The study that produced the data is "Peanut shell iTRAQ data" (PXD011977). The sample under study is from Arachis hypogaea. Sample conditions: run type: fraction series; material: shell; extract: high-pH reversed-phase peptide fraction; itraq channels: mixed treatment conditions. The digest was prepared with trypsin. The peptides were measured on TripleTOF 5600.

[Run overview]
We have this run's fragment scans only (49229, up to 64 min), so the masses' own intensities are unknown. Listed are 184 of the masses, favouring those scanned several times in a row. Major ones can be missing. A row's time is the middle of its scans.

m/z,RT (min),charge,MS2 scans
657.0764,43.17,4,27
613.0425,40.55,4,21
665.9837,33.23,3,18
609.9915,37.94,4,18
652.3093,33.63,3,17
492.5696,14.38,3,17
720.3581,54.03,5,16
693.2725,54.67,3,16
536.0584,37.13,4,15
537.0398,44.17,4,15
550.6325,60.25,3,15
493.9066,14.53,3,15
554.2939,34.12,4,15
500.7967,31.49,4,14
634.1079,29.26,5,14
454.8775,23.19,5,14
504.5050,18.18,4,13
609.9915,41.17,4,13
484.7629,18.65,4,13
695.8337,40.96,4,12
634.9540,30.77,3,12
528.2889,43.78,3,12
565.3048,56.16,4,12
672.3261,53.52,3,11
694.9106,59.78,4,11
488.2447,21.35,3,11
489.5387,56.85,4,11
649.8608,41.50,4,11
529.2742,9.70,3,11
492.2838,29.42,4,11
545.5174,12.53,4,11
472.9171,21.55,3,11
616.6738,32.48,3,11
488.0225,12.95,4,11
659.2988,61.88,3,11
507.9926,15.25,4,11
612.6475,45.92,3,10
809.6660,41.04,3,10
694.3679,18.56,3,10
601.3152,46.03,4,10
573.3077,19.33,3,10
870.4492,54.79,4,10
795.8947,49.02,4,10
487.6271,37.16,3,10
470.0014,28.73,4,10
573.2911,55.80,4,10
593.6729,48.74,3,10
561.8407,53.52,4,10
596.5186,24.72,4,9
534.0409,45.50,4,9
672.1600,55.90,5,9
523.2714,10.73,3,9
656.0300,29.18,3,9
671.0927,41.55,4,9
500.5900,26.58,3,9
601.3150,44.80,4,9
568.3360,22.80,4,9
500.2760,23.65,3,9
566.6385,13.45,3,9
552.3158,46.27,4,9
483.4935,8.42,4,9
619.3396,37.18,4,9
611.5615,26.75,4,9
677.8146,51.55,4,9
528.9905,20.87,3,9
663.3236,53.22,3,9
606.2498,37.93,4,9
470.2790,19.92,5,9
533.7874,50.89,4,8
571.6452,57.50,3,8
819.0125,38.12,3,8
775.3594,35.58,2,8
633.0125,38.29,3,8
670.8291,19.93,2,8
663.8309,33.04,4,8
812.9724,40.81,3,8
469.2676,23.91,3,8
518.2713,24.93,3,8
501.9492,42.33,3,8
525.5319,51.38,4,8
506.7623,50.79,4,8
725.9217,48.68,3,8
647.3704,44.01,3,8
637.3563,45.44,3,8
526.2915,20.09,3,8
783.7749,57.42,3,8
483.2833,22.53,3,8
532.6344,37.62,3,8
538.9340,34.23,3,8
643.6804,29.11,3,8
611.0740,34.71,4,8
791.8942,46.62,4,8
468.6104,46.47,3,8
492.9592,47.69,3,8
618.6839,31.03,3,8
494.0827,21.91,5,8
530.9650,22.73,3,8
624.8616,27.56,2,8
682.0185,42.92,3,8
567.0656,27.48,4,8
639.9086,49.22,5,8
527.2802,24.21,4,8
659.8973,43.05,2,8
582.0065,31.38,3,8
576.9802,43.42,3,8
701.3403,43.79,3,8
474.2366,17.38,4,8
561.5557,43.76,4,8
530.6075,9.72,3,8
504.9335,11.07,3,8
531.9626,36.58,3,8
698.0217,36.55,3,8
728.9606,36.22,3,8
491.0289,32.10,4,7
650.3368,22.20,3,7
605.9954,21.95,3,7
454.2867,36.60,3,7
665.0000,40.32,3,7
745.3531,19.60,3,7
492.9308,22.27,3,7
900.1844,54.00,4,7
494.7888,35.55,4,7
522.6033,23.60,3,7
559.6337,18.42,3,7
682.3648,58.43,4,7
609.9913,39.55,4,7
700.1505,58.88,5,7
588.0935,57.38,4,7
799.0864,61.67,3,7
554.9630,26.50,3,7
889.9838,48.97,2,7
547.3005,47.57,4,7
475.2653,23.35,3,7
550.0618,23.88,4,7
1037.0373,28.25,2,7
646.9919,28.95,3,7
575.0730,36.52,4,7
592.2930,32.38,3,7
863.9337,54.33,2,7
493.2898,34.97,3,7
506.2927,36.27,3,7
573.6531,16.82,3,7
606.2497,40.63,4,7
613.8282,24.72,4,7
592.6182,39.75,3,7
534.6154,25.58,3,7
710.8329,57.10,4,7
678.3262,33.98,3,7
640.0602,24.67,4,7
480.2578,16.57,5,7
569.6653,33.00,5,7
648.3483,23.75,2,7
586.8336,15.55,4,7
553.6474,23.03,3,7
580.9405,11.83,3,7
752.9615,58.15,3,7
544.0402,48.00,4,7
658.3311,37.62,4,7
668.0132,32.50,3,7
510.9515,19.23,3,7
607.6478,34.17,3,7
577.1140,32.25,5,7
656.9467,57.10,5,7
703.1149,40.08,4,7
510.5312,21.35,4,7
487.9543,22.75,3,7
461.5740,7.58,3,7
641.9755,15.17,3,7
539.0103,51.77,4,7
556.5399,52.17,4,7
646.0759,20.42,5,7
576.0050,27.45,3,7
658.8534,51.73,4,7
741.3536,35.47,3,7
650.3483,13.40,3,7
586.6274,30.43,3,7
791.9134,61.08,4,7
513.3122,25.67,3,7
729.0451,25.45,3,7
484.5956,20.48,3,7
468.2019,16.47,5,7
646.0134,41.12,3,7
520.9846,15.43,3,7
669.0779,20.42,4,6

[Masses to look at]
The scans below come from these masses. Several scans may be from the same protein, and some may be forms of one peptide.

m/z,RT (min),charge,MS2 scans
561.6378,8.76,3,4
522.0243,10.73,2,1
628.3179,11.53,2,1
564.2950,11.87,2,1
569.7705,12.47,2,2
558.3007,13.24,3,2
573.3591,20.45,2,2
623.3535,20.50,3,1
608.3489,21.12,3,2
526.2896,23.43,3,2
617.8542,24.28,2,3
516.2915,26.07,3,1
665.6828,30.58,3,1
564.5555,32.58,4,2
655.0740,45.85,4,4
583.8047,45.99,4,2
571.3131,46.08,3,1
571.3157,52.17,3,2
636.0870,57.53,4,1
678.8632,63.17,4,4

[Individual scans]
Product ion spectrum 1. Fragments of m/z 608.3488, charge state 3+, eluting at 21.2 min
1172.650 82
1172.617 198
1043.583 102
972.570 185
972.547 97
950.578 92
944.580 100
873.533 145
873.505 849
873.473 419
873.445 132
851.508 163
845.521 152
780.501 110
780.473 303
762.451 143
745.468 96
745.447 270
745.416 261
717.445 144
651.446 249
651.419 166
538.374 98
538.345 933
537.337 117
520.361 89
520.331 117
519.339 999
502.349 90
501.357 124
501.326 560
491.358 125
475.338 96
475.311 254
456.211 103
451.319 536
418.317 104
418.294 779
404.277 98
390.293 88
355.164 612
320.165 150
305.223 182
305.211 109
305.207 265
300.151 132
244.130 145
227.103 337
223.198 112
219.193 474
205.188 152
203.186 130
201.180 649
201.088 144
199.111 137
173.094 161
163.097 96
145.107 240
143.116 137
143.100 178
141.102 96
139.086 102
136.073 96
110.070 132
Best candidate: (itraq8)-LTPEQVAEISK(itraq8) [confident, 99%]
Source protein: Inhibitor I9 domain-containing protein (Ahy_B02g060016, A0A445AHU6)
Identified fragments: [(173.094, "int. AE-CO"), (201.088, "int. AE"), (227.103, "int. PE"), (300.151, "int. VAE"), (305.211, "tag ion"), (355.164, "int. PEQ"), (390.293, "a1"), (418.294, "b1"), (451.319, "y1"), (456.211, "int. TPEQ"), (491.358, "a2"), (501.326, "b2-H2O"), (519.339, "b2"), (520.331, "y2-H2O"), (538.345, "y2"), (651.446, "y3"), (717.445, "a4"), (745.447, "b4"), (762.451, "y4-H2O"), (780.473, "y4"), (851.508, "y5"), (873.505, "b5"), (944.580, "a6"), (950.578, "y6"), (972.570, "b6"), (1043.583, "b7"), (1172.650, "b8")]

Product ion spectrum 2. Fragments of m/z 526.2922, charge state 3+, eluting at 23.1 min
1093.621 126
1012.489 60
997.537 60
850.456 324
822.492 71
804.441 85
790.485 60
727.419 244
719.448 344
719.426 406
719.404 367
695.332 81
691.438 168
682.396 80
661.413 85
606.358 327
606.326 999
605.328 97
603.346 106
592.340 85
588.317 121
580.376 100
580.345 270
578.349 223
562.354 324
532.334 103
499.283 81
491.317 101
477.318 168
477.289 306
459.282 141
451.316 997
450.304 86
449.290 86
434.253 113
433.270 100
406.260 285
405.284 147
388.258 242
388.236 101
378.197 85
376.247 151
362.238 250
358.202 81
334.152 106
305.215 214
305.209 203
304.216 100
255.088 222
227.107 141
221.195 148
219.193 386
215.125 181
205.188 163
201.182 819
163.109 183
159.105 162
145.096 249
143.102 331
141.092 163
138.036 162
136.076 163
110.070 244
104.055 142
Best candidate: (itraq8)-TAELMFEK(itraq8) [confident, 99%]
Source protein: a variant or close relative of Actin-related protein 4 (Ahy_B09g095325, A0A444XDK0)
Identified fragments: [(104.055, "imm(M)"), (305.209, "tag ion"), (406.260, "b1"), (449.290, "a2"), (451.316, "y1"), (459.282, "b2-H2O"), (477.289, "b2"), (562.354, "y2-H2O"), (578.349, "a3"), (580.376, "y2"), (588.317, "b3-H2O"), (606.326, "b3"), (719.426, "b4"), (727.419, "y3"), (850.456, "b5"), (997.537, "b6")]

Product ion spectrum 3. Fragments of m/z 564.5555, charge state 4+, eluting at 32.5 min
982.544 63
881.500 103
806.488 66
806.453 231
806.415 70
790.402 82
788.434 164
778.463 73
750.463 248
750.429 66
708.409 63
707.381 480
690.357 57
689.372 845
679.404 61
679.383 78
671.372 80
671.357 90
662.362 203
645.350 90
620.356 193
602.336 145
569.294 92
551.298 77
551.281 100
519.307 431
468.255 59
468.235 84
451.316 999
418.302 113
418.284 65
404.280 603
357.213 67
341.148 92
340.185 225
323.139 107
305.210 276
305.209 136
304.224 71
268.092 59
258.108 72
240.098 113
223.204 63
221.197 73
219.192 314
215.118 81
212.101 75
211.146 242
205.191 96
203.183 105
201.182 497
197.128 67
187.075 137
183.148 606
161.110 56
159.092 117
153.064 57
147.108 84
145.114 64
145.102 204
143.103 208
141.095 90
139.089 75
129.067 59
Best candidate: (itraq8)-VDTSVPIEQTMGELK(itraq8) [confident, 99%]
Source protein: NADP-dependent oxidoreductase domain-containing protein (Ahy_A06g027506, A0A445CNX1)
Identified fragments: [(183.148, "int. PI-CO"), (197.128, "int. VP"), (211.146, "int. PI"), (240.098, "int. EQ-H2O"), (258.108, "int. EQ"), (305.210, "tag ion"), (340.185, "int. PIE"), (404.280, "b1"), (451.316, "y1"), (519.307, "b2"), (569.294, "int. PIEQT"), (620.356, "b3"), (679.383, "a4"), (689.372, "b4-H2O"), (707.381, "b4"), (750.463, "y4"), (778.463, "a5"), (788.434, "b5-H2O"), (806.453, "b5"), (881.500, "y5"), (982.544, "y6")]

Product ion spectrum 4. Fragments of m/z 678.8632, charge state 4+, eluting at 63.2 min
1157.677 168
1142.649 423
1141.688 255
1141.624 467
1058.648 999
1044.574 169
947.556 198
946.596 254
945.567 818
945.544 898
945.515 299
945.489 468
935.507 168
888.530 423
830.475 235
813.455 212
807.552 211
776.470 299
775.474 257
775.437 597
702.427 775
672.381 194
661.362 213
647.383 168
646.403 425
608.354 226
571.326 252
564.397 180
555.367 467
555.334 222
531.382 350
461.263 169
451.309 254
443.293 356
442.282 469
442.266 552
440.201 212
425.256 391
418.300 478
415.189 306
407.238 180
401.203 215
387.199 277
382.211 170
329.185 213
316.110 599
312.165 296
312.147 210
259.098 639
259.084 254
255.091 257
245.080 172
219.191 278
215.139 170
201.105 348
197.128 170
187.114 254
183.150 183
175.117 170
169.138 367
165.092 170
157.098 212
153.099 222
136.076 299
Best candidate: (itraq8)-LLDELGIVAEDVPVDQFLPLGR [confident, 99%]
Source protein: isopentenyl-diphosphate Delta-isomerase (Ahy_B04g073671, A0A444ZR15)
Identified fragments: [(175.117, "y1"), (197.128, "int. VP"), (245.080, "int. DE"), (316.110, "int. AED"), (407.238, "y7-NH3(2+)"), (418.300, "b1"), (425.256, "y4-NH3"), (442.282, "y4"), (531.382, "b2"), (555.367, "y5"), (571.326, "y10(2+)"), (646.403, "b3"), (702.427, "y6"), (775.437, "b4"), (813.455, "y7-NH3"), (830.475, "y7"), (888.530, "b5"), (945.515, "y8"), (945.567, "b6"), (1044.574, "y9"), (1058.648, "b7"), (1141.624, "y10"), (1157.677, "b8")]

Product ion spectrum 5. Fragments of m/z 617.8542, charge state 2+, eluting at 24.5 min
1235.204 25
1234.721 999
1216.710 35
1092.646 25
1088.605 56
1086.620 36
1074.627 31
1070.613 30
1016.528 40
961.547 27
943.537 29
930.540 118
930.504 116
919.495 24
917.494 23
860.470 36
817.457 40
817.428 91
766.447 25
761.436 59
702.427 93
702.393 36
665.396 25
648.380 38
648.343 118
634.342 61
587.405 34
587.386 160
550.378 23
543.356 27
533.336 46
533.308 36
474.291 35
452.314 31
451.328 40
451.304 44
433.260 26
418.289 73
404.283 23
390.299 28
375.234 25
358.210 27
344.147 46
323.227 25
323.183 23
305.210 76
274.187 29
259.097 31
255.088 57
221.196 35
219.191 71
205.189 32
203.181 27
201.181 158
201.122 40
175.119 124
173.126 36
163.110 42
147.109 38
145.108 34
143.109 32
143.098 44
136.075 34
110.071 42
Best candidate: (itraq8)-IDDIVTVR [confident, 99%]
Source protein: T-complex protein 1 subunit delta (Ahy_B03g062418, A0A444ZUB2)
Identified fragments: [(175.119, "y1"), (274.187, "y2"), (305.210, "tag ion"), (344.147, "int. DDI"), (358.210, "y3-NH3"), (375.234, "y3"), (390.299, "a1"), (418.289, "b1"), (474.291, "y4"), (533.336, "b2"), (587.386, "y5"), (648.343, "b3"), (702.427, "y6"), (761.436, "b4"), (817.428, "y7"), (860.470, "b5"), (943.537, "b6-H2O"), (961.547, "b6"), (1234.721, "prec")]

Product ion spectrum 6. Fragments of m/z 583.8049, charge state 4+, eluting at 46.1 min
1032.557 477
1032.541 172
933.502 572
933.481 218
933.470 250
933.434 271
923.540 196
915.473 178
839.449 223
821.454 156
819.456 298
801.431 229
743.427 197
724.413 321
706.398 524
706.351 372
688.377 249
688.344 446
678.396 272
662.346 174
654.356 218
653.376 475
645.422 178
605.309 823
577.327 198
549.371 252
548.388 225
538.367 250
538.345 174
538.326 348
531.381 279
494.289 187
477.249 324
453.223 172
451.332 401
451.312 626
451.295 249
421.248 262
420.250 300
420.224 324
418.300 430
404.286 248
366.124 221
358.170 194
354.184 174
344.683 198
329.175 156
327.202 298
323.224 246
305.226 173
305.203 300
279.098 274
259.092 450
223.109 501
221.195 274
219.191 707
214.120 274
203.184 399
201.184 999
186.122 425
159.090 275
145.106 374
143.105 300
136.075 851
Best candidate: (itraq8)-N(deam)GQTLNVLVSYDANSK(itraq8) [leaning, 65%]
Source protein: Alpha-methyl-mannoside-specific lectin (Q70DJ5), if the peptide is right
Identified fragments: [(136.075, "imm(Y)"), (327.202, "int. LNV"), (329.175, "int. TLN"), (366.124, "int. SYD"), (420.250, "b1"), (451.312, "y1"), (477.249, "b2"), (538.345, "y2"), (577.327, "a3"), (605.309, "b3"), (688.344, "b4-H2O"), (706.351, "b4"), (706.398, "y4-NH3"), (801.431, "b5-H2O"), (819.456, "b5"), (821.454, "y5-NH3"), (915.473, "b6-H2O"), (933.502, "b6"), (1032.557, "b7")]

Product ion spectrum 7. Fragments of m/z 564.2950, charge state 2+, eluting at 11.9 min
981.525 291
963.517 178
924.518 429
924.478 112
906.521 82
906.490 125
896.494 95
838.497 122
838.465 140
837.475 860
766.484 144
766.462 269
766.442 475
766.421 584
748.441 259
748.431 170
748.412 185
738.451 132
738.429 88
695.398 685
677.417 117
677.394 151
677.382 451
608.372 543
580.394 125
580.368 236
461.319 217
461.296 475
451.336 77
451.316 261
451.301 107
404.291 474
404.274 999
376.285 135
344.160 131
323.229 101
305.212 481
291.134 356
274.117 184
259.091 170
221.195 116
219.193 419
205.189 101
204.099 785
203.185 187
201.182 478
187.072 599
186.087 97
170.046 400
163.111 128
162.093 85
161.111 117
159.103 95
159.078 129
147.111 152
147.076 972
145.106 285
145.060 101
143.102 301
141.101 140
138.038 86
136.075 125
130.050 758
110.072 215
Best candidate: (itraq8)-VGFSAASGQ [confident, 99%]
Source protein: Alpha-methyl-mannoside-specific lectin (Q70DJ5)
Identified fragments: [(130.050, "y1-NH3"), (145.060, "int. SG"), (147.076, "y1"), (159.078, "int. SA"), (186.087, "y2-H2O"), (187.072, "y2-NH3"), (204.099, "y2"), (291.134, "y3"), (305.212, "tag ion"), (344.160, "y4-H2O"), (376.285, "a1"), (404.274, "b1"), (461.296, "b2"), (580.368, "a3"), (608.372, "b3"), (677.394, "b4-H2O"), (695.398, "b4"), (738.451, "a5"), (748.431, "b5-H2O"), (766.442, "b5"), (837.475, "b6"), (838.465, "b6 isotope"), (906.490, "b7-H2O"), (924.518, "b7"), (963.517, "b8-H2O"), (981.525, "b8")]

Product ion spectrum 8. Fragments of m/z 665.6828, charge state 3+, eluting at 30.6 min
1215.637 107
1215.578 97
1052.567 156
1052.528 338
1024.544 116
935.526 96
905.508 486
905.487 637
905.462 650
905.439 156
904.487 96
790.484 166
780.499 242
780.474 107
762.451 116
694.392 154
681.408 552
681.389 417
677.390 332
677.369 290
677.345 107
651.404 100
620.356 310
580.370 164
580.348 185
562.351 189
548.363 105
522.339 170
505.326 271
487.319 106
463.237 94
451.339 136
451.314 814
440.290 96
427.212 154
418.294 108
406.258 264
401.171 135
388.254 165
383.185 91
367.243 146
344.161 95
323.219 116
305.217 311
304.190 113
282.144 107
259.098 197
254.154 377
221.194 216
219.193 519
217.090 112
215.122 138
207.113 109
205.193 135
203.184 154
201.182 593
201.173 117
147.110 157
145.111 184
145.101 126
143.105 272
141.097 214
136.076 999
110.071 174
Best candidate: (itraq8)-TVDGIDFYVTEK(itraq8) [confident, 99%]
Source protein: SSD domain-containing protein (Ahy_B07g088955, A0A444YG35)
Identified fragments: [(136.076, "imm(Y)"), (305.217, "tag ion"), (401.171, "int. DGID"), (406.258, "b1"), (451.314, "y1"), (487.319, "b2-H2O"), (505.326, "b2"), (562.351, "y2-H2O"), (580.370, "y2"), (620.356, "b3"), (677.369, "b4"), (681.408, "y3"), (762.451, "y4-H2O"), (780.474, "y4"), (790.484, "b5"), (905.487, "b6"), (1052.567, "b7"), (1215.637, "b8")]

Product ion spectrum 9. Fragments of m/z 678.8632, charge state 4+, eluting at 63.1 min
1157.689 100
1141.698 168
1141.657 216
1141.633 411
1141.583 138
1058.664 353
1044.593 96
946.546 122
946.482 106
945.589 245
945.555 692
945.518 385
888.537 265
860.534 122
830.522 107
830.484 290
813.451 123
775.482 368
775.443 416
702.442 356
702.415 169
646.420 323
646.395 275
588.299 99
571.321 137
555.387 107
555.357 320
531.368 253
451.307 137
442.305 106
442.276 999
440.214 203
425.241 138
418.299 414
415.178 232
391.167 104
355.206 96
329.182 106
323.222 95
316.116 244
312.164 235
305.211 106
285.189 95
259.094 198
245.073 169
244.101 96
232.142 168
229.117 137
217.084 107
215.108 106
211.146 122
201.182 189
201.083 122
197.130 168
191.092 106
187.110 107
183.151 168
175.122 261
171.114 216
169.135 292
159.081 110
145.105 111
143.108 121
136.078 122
The same precursor as scan 4 and at about the same time. Shared peaks include that scan's y4, y5, y6, y7, y8, y9, y10 and y10(2+).
Best candidate: (itraq8)-LLDELGIVAEDVPVDQFLPLGR [confident, 99%]
Source protein: isopentenyl-diphosphate Delta-isomerase (Ahy_B04g073671, A0A444ZR15)
Identified fragments: [(169.135, "int. VP-CO"), (171.114, "int. LG"), (175.122, "y1"), (183.151, "int. LP-CO"), (197.130, "int. VP"), (201.083, "int. AE"), (211.146, "int. LP"), (215.108, "y2-NH3"), (217.084, "int. DE-CO"), (229.117, "int. LD"), (232.142, "y2"), (245.073, "int. DE"), (305.211, "tag ion"), (316.116, "int. AED"), (391.167, "int. DQF"), (415.178, "int. DELG"), (418.299, "b1"), (425.241, "y4-NH3"), (440.214, "int. PVDQ"), (442.276, "y4"), (531.368, "b2"), (555.357, "y5"), (571.321, "y10(2+)"), (646.420, "b3"), (702.442, "y6"), (775.443, "b4"), (813.451, "y7-NH3"), (830.484, "y7"), (860.534, "a5"), (888.537, "b5"), (945.518, "y8"), (945.555, "b6"), (946.546, "b6 isotope"), (1044.593, "y9"), (1058.664, "b7"), (1141.633, "y10"), (1157.689, "b8")]

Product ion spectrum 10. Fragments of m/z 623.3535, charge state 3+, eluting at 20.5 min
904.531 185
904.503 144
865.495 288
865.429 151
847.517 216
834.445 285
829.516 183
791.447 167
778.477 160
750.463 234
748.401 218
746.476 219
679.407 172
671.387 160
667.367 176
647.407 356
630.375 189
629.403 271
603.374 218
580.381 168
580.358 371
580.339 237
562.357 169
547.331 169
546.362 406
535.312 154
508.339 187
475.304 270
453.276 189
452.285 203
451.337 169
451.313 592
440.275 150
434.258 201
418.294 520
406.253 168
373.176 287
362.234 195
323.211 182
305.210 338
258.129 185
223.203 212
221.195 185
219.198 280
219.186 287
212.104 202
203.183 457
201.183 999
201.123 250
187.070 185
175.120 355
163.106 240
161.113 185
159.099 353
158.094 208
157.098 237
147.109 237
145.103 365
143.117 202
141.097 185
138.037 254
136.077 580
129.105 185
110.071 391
Best candidate: (itraq8)-LGATVTGVDAVEK(itraq8) [confident, 99%]
Source protein: Ubiquinone biosynthesis O-methyltransferase, mitochondrial (COQ3, A0A444YEY0)
Identified fragments: [(305.210, "tag ion"), (373.176, "int. TGVD"), (418.294, "b1"), (451.313, "y1"), (475.304, "b2"), (546.362, "b3"), (562.357, "y2-H2O"), (580.358, "y2"), (629.403, "b4-H2O"), (647.407, "b4"), (679.407, "y3"), (746.476, "b5"), (750.463, "y4"), (829.516, "b6-H2O"), (847.517, "b6"), (865.495, "y5"), (904.531, "b7")]

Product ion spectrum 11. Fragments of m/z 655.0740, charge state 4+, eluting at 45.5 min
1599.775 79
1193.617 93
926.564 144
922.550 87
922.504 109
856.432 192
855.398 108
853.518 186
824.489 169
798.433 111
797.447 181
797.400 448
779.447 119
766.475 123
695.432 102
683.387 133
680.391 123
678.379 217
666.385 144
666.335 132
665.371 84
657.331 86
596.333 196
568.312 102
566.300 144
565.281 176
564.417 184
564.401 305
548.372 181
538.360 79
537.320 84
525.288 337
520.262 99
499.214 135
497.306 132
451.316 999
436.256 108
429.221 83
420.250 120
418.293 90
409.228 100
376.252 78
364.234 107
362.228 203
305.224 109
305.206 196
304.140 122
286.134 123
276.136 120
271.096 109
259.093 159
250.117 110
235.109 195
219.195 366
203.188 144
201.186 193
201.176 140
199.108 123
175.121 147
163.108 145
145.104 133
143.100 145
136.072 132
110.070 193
Best candidate: (itraq8)-GYASNPTSFSSDFVSAMIK(itraq8) [confident, 99%]
Source protein: Peroxidase (Ahy_B10g104195, A0A444X4X2)
Identified fragments: [(286.134, "int. PTS"), (305.206, "tag ion"), (362.228, "b1"), (451.316, "y1"), (497.306, "a2"), (525.288, "b2"), (564.401, "y2"), (596.333, "b3"), (665.371, "b4-H2O"), (683.387, "b4"), (695.432, "y3"), (766.475, "y4"), (797.400, "b5"), (853.518, "y5")]

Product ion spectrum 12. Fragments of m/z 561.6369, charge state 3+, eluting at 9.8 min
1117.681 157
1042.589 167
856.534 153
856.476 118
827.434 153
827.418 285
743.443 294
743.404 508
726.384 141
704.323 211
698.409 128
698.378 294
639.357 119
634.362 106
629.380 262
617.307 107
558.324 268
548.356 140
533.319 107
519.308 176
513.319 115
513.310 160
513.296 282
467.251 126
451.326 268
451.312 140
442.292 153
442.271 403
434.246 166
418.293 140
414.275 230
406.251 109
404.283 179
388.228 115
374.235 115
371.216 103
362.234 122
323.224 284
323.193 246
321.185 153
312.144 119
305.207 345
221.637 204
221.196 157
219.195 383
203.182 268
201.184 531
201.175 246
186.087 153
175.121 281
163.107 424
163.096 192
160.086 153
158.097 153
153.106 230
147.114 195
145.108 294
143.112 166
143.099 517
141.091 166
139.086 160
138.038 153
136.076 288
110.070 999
Best candidate: (itraq8)-HAQGEINAGINVR [confident, 99%]
Source protein: T-complex protein 1 subunit delta (Ahy_B03g062418, A0A444ZUB2)
Identified fragments: [(110.070, "imm(H)"), (158.097, "y1-NH3"), (175.121, "y1"), (221.637, "b1(2+)"), (305.207, "tag ion"), (321.185, "b3(2+)"), (371.216, "y3-NH3"), (388.228, "y3"), (414.275, "a1"), (442.271, "b1"), (513.310, "b2"), (558.324, "y5"), (629.380, "y6"), (639.357, "b10-H2O(2+)"), (698.378, "b4"), (726.384, "y7-NH3"), (743.404, "y7"), (827.434, "b5"), (856.476, "y8"), (1042.589, "y10")]

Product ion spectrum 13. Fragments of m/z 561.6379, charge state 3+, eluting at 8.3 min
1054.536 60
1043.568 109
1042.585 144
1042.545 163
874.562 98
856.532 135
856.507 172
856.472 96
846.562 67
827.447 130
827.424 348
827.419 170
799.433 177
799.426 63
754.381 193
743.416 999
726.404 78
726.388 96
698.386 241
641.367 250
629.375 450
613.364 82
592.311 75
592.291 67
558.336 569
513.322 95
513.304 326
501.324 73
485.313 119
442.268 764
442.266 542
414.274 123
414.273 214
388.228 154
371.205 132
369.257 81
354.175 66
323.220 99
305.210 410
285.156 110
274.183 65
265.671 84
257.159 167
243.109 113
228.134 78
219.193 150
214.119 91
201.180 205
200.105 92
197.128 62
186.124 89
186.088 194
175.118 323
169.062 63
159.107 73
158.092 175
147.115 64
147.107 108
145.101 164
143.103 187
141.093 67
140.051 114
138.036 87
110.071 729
Same precursor as scan 12. Shared peaks include that scan's b2, b4, b5, y1, y3, y5, y6 and y7.
Best candidate: (itraq8)-HAQGEINAGINVR [confident, 99%]
Source protein: T-complex protein 1 subunit delta (Ahy_B03g062418, A0A444ZUB2)
Identified fragments: [(110.071, "imm(H)"), (158.092, "y1-NH3"), (175.118, "y1"), (186.088, "int. QG"), (186.124, "int. NV-CO"), (200.105, "int. AQ"), (214.119, "int. NV"), (228.134, "int. IN"), (243.109, "int. NAG"), (257.159, "b2(2+)"), (274.183, "y2"), (285.156, "int. GIN"), (305.210, "tag ion"), (371.205, "y3-NH3"), (388.228, "y3"), (414.274, "a1"), (442.268, "b1"), (485.313, "a2"), (501.324, "y4"), (513.304, "b2"), (558.336, "y5"), (613.364, "a3"), (629.375, "y6"), (641.367, "b3"), (698.386, "b4"), (726.388, "y7-NH3"), (743.416, "y7"), (799.433, "a5"), (827.424, "b5"), (856.507, "y8"), (1042.545, "y10"), (1054.536, "b7")]

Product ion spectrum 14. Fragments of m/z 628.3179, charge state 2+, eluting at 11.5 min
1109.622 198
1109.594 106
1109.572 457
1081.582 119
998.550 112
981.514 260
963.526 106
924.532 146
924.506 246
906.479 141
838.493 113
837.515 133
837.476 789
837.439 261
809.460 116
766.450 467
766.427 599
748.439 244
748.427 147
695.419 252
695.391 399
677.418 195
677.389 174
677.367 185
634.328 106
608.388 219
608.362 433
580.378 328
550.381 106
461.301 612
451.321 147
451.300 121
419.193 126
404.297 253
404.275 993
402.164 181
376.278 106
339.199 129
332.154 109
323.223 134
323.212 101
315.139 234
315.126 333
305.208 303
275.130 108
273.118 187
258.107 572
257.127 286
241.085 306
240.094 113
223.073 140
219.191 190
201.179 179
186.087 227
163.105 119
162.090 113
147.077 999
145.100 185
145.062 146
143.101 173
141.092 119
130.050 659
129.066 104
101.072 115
Against scan 7, the neutral mass is about 128.05 Da heavier. The peaks in common include scan 7's b2, b3, b4, b5, b6, b7, b8 and y1. Moved by the same mass: that scan's y2 to 332.154 (y3 here).
Best candidate: (itraq8)-VGFSAASGQQ [confident, 99%]
Source protein: Alpha-methyl-mannoside-specific lectin (Q70DJ5)
Identified fragments: [(101.072, "imm(Q)"), (129.066, "y1-H2O"), (130.050, "y1-NH3"), (145.062, "int. SG"), (147.077, "y1"), (186.087, "int. GQ"), (257.127, "y2-H2O"), (258.107, "y2-NH3"), (273.118, "int. SGQ"), (275.130, "y2"), (305.208, "tag ion"), (315.126, "y3-NH3"), (332.154, "y3"), (376.278, "a1"), (402.164, "y4-NH3"), (404.275, "b1"), (419.193, "y4"), (461.301, "b2"), (580.378, "a3"), (608.362, "b3"), (677.389, "b4-H2O"), (695.391, "b4"), (748.427, "b5-H2O"), (766.450, "b5"), (837.476, "b6"), (838.493, "b6 isotope"), (906.479, "b7-H2O"), (924.506, "b7"), (963.526, "b8-H2O"), (981.514, "b8"), (1081.582, "a9"), (1109.594, "b9")]

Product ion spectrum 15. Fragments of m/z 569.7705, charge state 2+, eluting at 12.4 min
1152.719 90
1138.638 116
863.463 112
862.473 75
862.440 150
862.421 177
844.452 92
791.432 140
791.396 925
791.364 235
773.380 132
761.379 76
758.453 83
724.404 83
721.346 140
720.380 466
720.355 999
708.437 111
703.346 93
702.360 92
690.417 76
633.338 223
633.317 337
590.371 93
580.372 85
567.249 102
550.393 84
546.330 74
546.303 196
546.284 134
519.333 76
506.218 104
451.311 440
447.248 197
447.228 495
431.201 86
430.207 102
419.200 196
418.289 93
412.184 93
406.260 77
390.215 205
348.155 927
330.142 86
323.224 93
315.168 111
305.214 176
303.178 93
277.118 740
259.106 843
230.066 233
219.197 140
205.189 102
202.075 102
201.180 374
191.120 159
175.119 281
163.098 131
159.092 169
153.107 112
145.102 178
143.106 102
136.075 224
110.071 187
Best candidate: (ac)-SFAASSVGSGAR [confident, 99%]
Source protein: Phospholipase/carboxylesterase/thioesterase domain-containing protein (Ahy_A05g022295, A0A445D0B0)
Identified fragments: [(175.119, "y1"), (259.106, "b2-H2O"), (277.118, "b2"), (303.178, "y3"), (330.142, "b3-H2O"), (348.155, "b3"), (390.215, "y4"), (419.200, "b4"), (430.207, "y5-NH3"), (447.228, "y5"), (506.218, "b5"), (546.303, "y6"), (633.338, "y7"), (702.360, "y8-H2O"), (703.346, "y8-NH3"), (720.355, "y8"), (773.380, "y9-H2O"), (791.396, "y9"), (844.452, "y10-H2O"), (862.440, "y10")]

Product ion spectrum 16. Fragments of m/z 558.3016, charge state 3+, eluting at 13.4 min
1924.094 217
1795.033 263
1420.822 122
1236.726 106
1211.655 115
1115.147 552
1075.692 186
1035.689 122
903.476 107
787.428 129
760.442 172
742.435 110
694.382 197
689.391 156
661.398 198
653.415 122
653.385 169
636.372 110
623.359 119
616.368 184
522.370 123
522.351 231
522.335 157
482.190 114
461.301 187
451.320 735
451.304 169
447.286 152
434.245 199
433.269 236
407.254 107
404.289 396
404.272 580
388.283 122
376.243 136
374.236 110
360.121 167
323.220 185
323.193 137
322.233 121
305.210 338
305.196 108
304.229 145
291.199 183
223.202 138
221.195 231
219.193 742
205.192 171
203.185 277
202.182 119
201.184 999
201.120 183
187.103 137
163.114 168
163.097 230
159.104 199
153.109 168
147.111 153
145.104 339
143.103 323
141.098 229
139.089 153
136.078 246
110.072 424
Best candidate: (itraq8)-VPDM(ox)ASVMAK(itraq8) [fairly confident, 90%]
Source protein: NAC-A/B domain-containing protein (Ahy_B10g103956, A0A444X4F5)
Identified fragments: [(305.210, "tag ion"), (404.289, "b1"), (451.320, "y1"), (522.351, "y2"), (616.368, "b3"), (636.372, "y3-NH3"), (653.385, "y3"), (903.476, "b6-H2O")]

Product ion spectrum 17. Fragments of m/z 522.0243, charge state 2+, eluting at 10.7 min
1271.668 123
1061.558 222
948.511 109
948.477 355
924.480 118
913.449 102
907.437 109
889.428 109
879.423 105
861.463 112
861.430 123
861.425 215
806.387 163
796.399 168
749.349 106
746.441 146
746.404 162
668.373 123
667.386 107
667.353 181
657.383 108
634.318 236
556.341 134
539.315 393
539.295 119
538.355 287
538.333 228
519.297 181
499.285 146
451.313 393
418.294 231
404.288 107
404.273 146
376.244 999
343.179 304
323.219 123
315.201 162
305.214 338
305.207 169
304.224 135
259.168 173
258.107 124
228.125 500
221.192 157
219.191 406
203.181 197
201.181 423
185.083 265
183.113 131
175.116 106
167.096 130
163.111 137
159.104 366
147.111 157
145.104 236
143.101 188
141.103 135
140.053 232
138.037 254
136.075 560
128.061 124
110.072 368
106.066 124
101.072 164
Best candidate: none found

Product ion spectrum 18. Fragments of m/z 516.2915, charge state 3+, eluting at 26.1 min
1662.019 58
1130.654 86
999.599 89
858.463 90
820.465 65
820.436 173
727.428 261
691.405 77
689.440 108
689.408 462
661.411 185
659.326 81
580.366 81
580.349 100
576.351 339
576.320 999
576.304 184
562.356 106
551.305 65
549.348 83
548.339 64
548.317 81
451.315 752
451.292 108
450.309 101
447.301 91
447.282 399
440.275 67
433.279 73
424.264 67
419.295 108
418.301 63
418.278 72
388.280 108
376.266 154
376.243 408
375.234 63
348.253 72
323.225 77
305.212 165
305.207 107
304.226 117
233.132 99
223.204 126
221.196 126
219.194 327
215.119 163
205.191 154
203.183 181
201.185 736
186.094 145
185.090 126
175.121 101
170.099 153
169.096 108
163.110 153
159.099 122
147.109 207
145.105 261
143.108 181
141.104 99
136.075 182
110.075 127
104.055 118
Best candidate: (itraq8)-AAELMFEK(itraq8) [confident, 99%]
Source protein: Actin-related protein 4 (Ahy_B09g095325, A0A444XDK0)
Identified fragments: [(104.055, "imm(M)"), (305.212, "tag ion"), (348.253, "a1"), (376.243, "b1"), (419.295, "a2"), (447.282, "b2"), (451.315, "y1"), (548.339, "a3"), (562.356, "y2-H2O"), (576.320, "b3"), (580.366, "y2"), (661.411, "a4"), (689.408, "b4"), (727.428, "y3"), (820.465, "b5"), (858.463, "y4")]

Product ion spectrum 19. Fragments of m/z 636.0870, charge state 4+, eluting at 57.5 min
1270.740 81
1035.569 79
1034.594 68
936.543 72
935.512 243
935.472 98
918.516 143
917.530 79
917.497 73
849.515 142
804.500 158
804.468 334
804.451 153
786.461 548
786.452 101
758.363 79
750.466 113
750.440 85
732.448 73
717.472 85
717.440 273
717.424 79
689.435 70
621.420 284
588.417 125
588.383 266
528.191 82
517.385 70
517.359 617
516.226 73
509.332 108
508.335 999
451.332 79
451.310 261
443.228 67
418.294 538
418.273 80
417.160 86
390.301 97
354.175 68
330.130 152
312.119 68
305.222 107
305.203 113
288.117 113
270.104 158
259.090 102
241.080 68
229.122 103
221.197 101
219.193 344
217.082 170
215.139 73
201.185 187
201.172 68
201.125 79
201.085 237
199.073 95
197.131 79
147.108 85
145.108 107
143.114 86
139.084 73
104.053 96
Best candidate: (itraq8)-LVAESMVSEAEEIVELGK(itraq8) [confident, 99%]
Source protein: Pentatricopeptide repeat-containing protein (Ahy_A03g011735, A0A445DRL0)
Identified fragments: [(104.053, "imm(M)"), (199.073, "int. ES-H2O"), (201.085, "int. AE"), (217.082, "int. ES"), (241.080, "int. EE-H2O"), (259.090, "int. EE"), (270.104, "int. AES-H2O"), (288.117, "int. AES"), (312.119, "int. EAE-H2O"), (330.130, "int. EAE"), (390.301, "a1"), (417.160, "int. SEAE"), (418.294, "b1"), (451.310, "y1"), (508.335, "y2"), (509.332, "y2 isotope"), (517.359, "b2"), (588.417, "b3"), (621.420, "y3"), (689.435, "a4"), (717.440, "b4"), (732.448, "y4-H2O"), (750.466, "y4"), (786.461, "b5-H2O"), (804.468, "b5"), (849.515, "y5"), (917.497, "b6-H2O"), (935.512, "b6"), (1034.594, "b7")]

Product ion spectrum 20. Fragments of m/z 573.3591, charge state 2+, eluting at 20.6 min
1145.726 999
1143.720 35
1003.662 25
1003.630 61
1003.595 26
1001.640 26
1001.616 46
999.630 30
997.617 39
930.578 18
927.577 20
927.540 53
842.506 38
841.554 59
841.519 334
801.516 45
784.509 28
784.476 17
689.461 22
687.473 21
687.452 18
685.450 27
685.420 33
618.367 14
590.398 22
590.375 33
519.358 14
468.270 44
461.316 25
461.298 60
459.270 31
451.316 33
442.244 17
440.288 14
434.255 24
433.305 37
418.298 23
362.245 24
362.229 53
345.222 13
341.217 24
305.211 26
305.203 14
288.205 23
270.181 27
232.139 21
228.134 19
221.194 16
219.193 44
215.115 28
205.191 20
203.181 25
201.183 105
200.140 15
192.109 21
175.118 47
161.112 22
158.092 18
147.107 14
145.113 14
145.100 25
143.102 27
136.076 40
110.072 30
Best candidate: (itraq8)-GVLINIGR [fairly confident, 90%]
Source protein: glyoxylate reductase (NADP(+)) (Ahy_B09g094879, A0A444XCB6)
Identified fragments: [(158.092, "y1-NH3"), (175.118, "y1"), (215.115, "y2-NH3"), (232.139, "y2"), (305.211, "tag ion"), (345.222, "y3"), (362.229, "b1"), (433.305, "a2"), (442.244, "y4-NH3"), (459.270, "y4"), (461.298, "b2"), (685.450, "y6"), (687.473, "b4"), (784.476, "b5-NH3"), (784.509, "y7"), (801.516, "b5"), (1145.726, "prec")]

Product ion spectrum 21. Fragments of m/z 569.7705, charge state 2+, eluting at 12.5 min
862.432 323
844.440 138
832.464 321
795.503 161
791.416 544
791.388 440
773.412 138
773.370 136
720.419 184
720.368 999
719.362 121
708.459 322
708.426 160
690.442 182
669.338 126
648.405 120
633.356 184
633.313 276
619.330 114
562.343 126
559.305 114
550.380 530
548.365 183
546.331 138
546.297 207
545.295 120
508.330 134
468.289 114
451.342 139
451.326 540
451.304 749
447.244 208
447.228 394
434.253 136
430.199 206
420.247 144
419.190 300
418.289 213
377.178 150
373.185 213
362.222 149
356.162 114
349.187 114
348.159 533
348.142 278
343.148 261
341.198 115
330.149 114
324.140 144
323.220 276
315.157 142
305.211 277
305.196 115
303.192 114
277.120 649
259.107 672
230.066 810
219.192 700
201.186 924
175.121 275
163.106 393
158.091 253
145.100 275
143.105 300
The same precursor as scan 15 and at about the same time. Shared peaks include that scan's b3, b4, y1, y5, y6, y8, y9 and y10.
Best candidate: (ac)-SFAASSVGSGAR [confident, 99%]
Source protein: Phospholipase/carboxylesterase/thioesterase domain-containing protein (Ahy_A05g022295, A0A445D0B0)
Identified fragments: [(158.091, "y1-NH3"), (175.121, "y1"), (259.107, "b2-H2O"), (277.120, "b2"), (330.149, "b3-H2O"), (348.159, "b3"), (373.185, "y4-NH3"), (377.178, "int. FAAS"), (419.190, "b4"), (430.199, "y5-NH3"), (447.228, "y5"), (546.297, "y6"), (633.313, "y7"), (720.368, "y8"), (773.370, "y9-H2O"), (791.388, "y9"), (844.440, "y10-H2O"), (862.432, "y10")]

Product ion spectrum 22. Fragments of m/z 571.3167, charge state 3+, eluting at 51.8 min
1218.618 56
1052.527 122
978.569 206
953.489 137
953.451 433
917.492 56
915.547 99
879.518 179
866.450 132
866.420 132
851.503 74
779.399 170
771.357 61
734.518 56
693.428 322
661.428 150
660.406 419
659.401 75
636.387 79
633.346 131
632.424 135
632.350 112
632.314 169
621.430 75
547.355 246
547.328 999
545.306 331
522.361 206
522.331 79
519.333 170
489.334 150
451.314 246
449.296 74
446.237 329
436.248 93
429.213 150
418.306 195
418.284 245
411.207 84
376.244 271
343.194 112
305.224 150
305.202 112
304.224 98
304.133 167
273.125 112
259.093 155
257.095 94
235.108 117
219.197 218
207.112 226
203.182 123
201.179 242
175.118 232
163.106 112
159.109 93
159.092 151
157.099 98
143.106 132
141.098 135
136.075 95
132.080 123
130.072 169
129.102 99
Best candidate: (itraq8)-LEIVSSFSVGVDR [confident, 99%]
Source protein: glyoxylate reductase (NADP(+)) (Ahy_B09g094879, A0A444XCB6)
Identified fragments: [(175.118, "y1"), (273.125, "y2-NH3"), (343.194, "int. SVGV"), (418.306, "b1"), (429.213, "y4-NH3"), (446.237, "y4"), (519.333, "a2"), (545.306, "y5"), (547.328, "b2"), (632.350, "y6"), (632.424, "a3"), (660.406, "b3"), (779.399, "y7"), (866.450, "y8"), (915.547, "b6-H2O"), (953.451, "y9"), (1052.527, "y10")]

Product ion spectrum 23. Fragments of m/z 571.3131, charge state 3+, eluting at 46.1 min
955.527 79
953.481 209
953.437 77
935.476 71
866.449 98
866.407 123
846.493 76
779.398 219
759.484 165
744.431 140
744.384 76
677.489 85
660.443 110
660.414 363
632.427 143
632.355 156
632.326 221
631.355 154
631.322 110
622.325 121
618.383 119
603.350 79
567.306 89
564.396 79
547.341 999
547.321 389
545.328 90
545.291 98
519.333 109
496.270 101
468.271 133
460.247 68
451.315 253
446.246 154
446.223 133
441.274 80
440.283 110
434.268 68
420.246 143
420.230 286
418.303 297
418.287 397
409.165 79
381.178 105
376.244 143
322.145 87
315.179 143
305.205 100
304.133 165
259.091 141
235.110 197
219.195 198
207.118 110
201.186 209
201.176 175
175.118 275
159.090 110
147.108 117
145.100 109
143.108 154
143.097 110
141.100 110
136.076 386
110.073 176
The same precursor as scan 22, but 6 min earlier. Recurring here: scan 22's b1, b2, b3, y1, y4, y7 and y8.
Best candidate: (itraq8)-LEIVSSFSVGVDR [confident, 99%]
Source protein: glyoxylate reductase (NADP(+)) (Ahy_B09g094879, A0A444XCB6)
Identified fragments: [(175.118, "y1"), (409.165, "int. SSFS"), (418.303, "b1"), (446.246, "y4"), (519.333, "a2"), (545.291, "y5"), (547.341, "b2"), (632.326, "y6"), (632.427, "a3"), (660.414, "b3"), (759.484, "b4"), (779.398, "y7"), (846.493, "b5"), (866.449, "y8"), (935.476, "y9-H2O"), (953.481, "y9")]

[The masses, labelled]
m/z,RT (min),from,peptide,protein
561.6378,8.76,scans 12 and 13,(itraq8)-HAQGEINAGINVR,T-complex protein 1 subunit delta (A0A444ZUB2)
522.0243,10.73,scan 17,no label,-
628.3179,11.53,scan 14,(itraq8)-VGFSAASGQQ,Alpha-methyl-mannoside-specific lectin (Q70DJ5)
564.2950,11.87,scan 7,(itraq8)-VGFSAASGQ,Alpha-methyl-mannoside-specific lectin (Q70DJ5)
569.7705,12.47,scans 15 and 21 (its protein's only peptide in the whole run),(ac)-SFAASSVGSGAR,Phospholipase/carboxylesterase/thioesterase domain-containing protein (A0A445D0B0) (rests on one peptide)
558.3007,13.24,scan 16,(itraq8)-VPDM(ox)ASVMAK(itraq8),NAC-A/B domain-containing protein (A0A444X4F5)
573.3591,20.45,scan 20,(itraq8)-GVLINIGR,glyoxylate reductase (NADP(+)) (A0A444XCB6)
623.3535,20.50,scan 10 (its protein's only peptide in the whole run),(itraq8)-LGATVTGVDAVEK(itraq8),COQ3 (rests on one peptide)
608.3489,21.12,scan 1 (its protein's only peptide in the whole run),(itraq8)-LTPEQVAEISK(itraq8),Inhibitor I9 domain-containing protein (A0A445AHU6) (rests on one peptide)
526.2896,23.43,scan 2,(itraq8)-TAELMFEK(itraq8),a variant or close relative of Actin-related protein 4 (A0A444XDK0)
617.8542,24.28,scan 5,(itraq8)-IDDIVTVR,T-complex protein 1 subunit delta (A0A444ZUB2)
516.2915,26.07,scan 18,(itraq8)-AAELMFEK(itraq8),Actin-related protein 4 (A0A444XDK0)
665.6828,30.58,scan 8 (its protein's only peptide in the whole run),(itraq8)-TVDGIDFYVTEK(itraq8),SSD domain-containing protein (A0A444YG35) (rests on one peptide)
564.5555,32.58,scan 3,(itraq8)-VDTSVPIEQTMGELK(itraq8),NADP-dependent oxidoreductase domain-containing protein (A0A445CNX1)
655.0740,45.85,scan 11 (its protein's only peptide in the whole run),(itraq8)-GYASNPTSFSSDFVSAMIK(itraq8),Peroxidase (A0A444X4X2) (rests on one peptide)
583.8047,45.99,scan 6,(itraq8)-N(deam)GQTLNVLVSYDANSK(itraq8) (uncertain),"Alpha-methyl-mannoside-specific lectin (Q70DJ5), if the peptide is right"
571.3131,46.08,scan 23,(itraq8)-LEIVSSFSVGVDR,glyoxylate reductase (NADP(+)) (A0A444XCB6)
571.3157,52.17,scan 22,(itraq8)-LEIVSSFSVGVDR,glyoxylate reductase (NADP(+)) (A0A444XCB6)
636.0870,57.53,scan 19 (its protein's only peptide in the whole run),(itraq8)-LVAESMVSEAEEIVELGK(itraq8),Pentatricopeptide repeat-containing protein (A0A445DRL0) (rests on one peptide)
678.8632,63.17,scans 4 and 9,(itraq8)-LLDELGIVAEDVPVDQFLPLGR,isopentenyl-diphosphate Delta-isomerase (A0A444ZR15)

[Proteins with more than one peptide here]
- Scans 2 and 18: 2 peptides of Actin-related protein 4 (Ahy_B09g095325, A0A444XDK0) or of its close relatives.
- Scans 5, 12 and 13: 2 peptides of T-complex protein 1 subunit delta (Ahy_B03g062418, A0A444ZUB2). These scans cover residues 479-491 and 527-534 of its 534 residues.
- Scans 7 and 14: 2 peptides of Alpha-methyl-mannoside-specific lectin (Q70DJ5). These scans cover residues 241-250 of its 280 residues. Scan 6 may belong here too.
- Scans 20, 22 and 23: 2 peptides of glyoxylate reductase (NADP(+)) (Ahy_B09g094879, A0A444XCB6). These scans cover residues 68-80 and 225-232 of its 313 residues.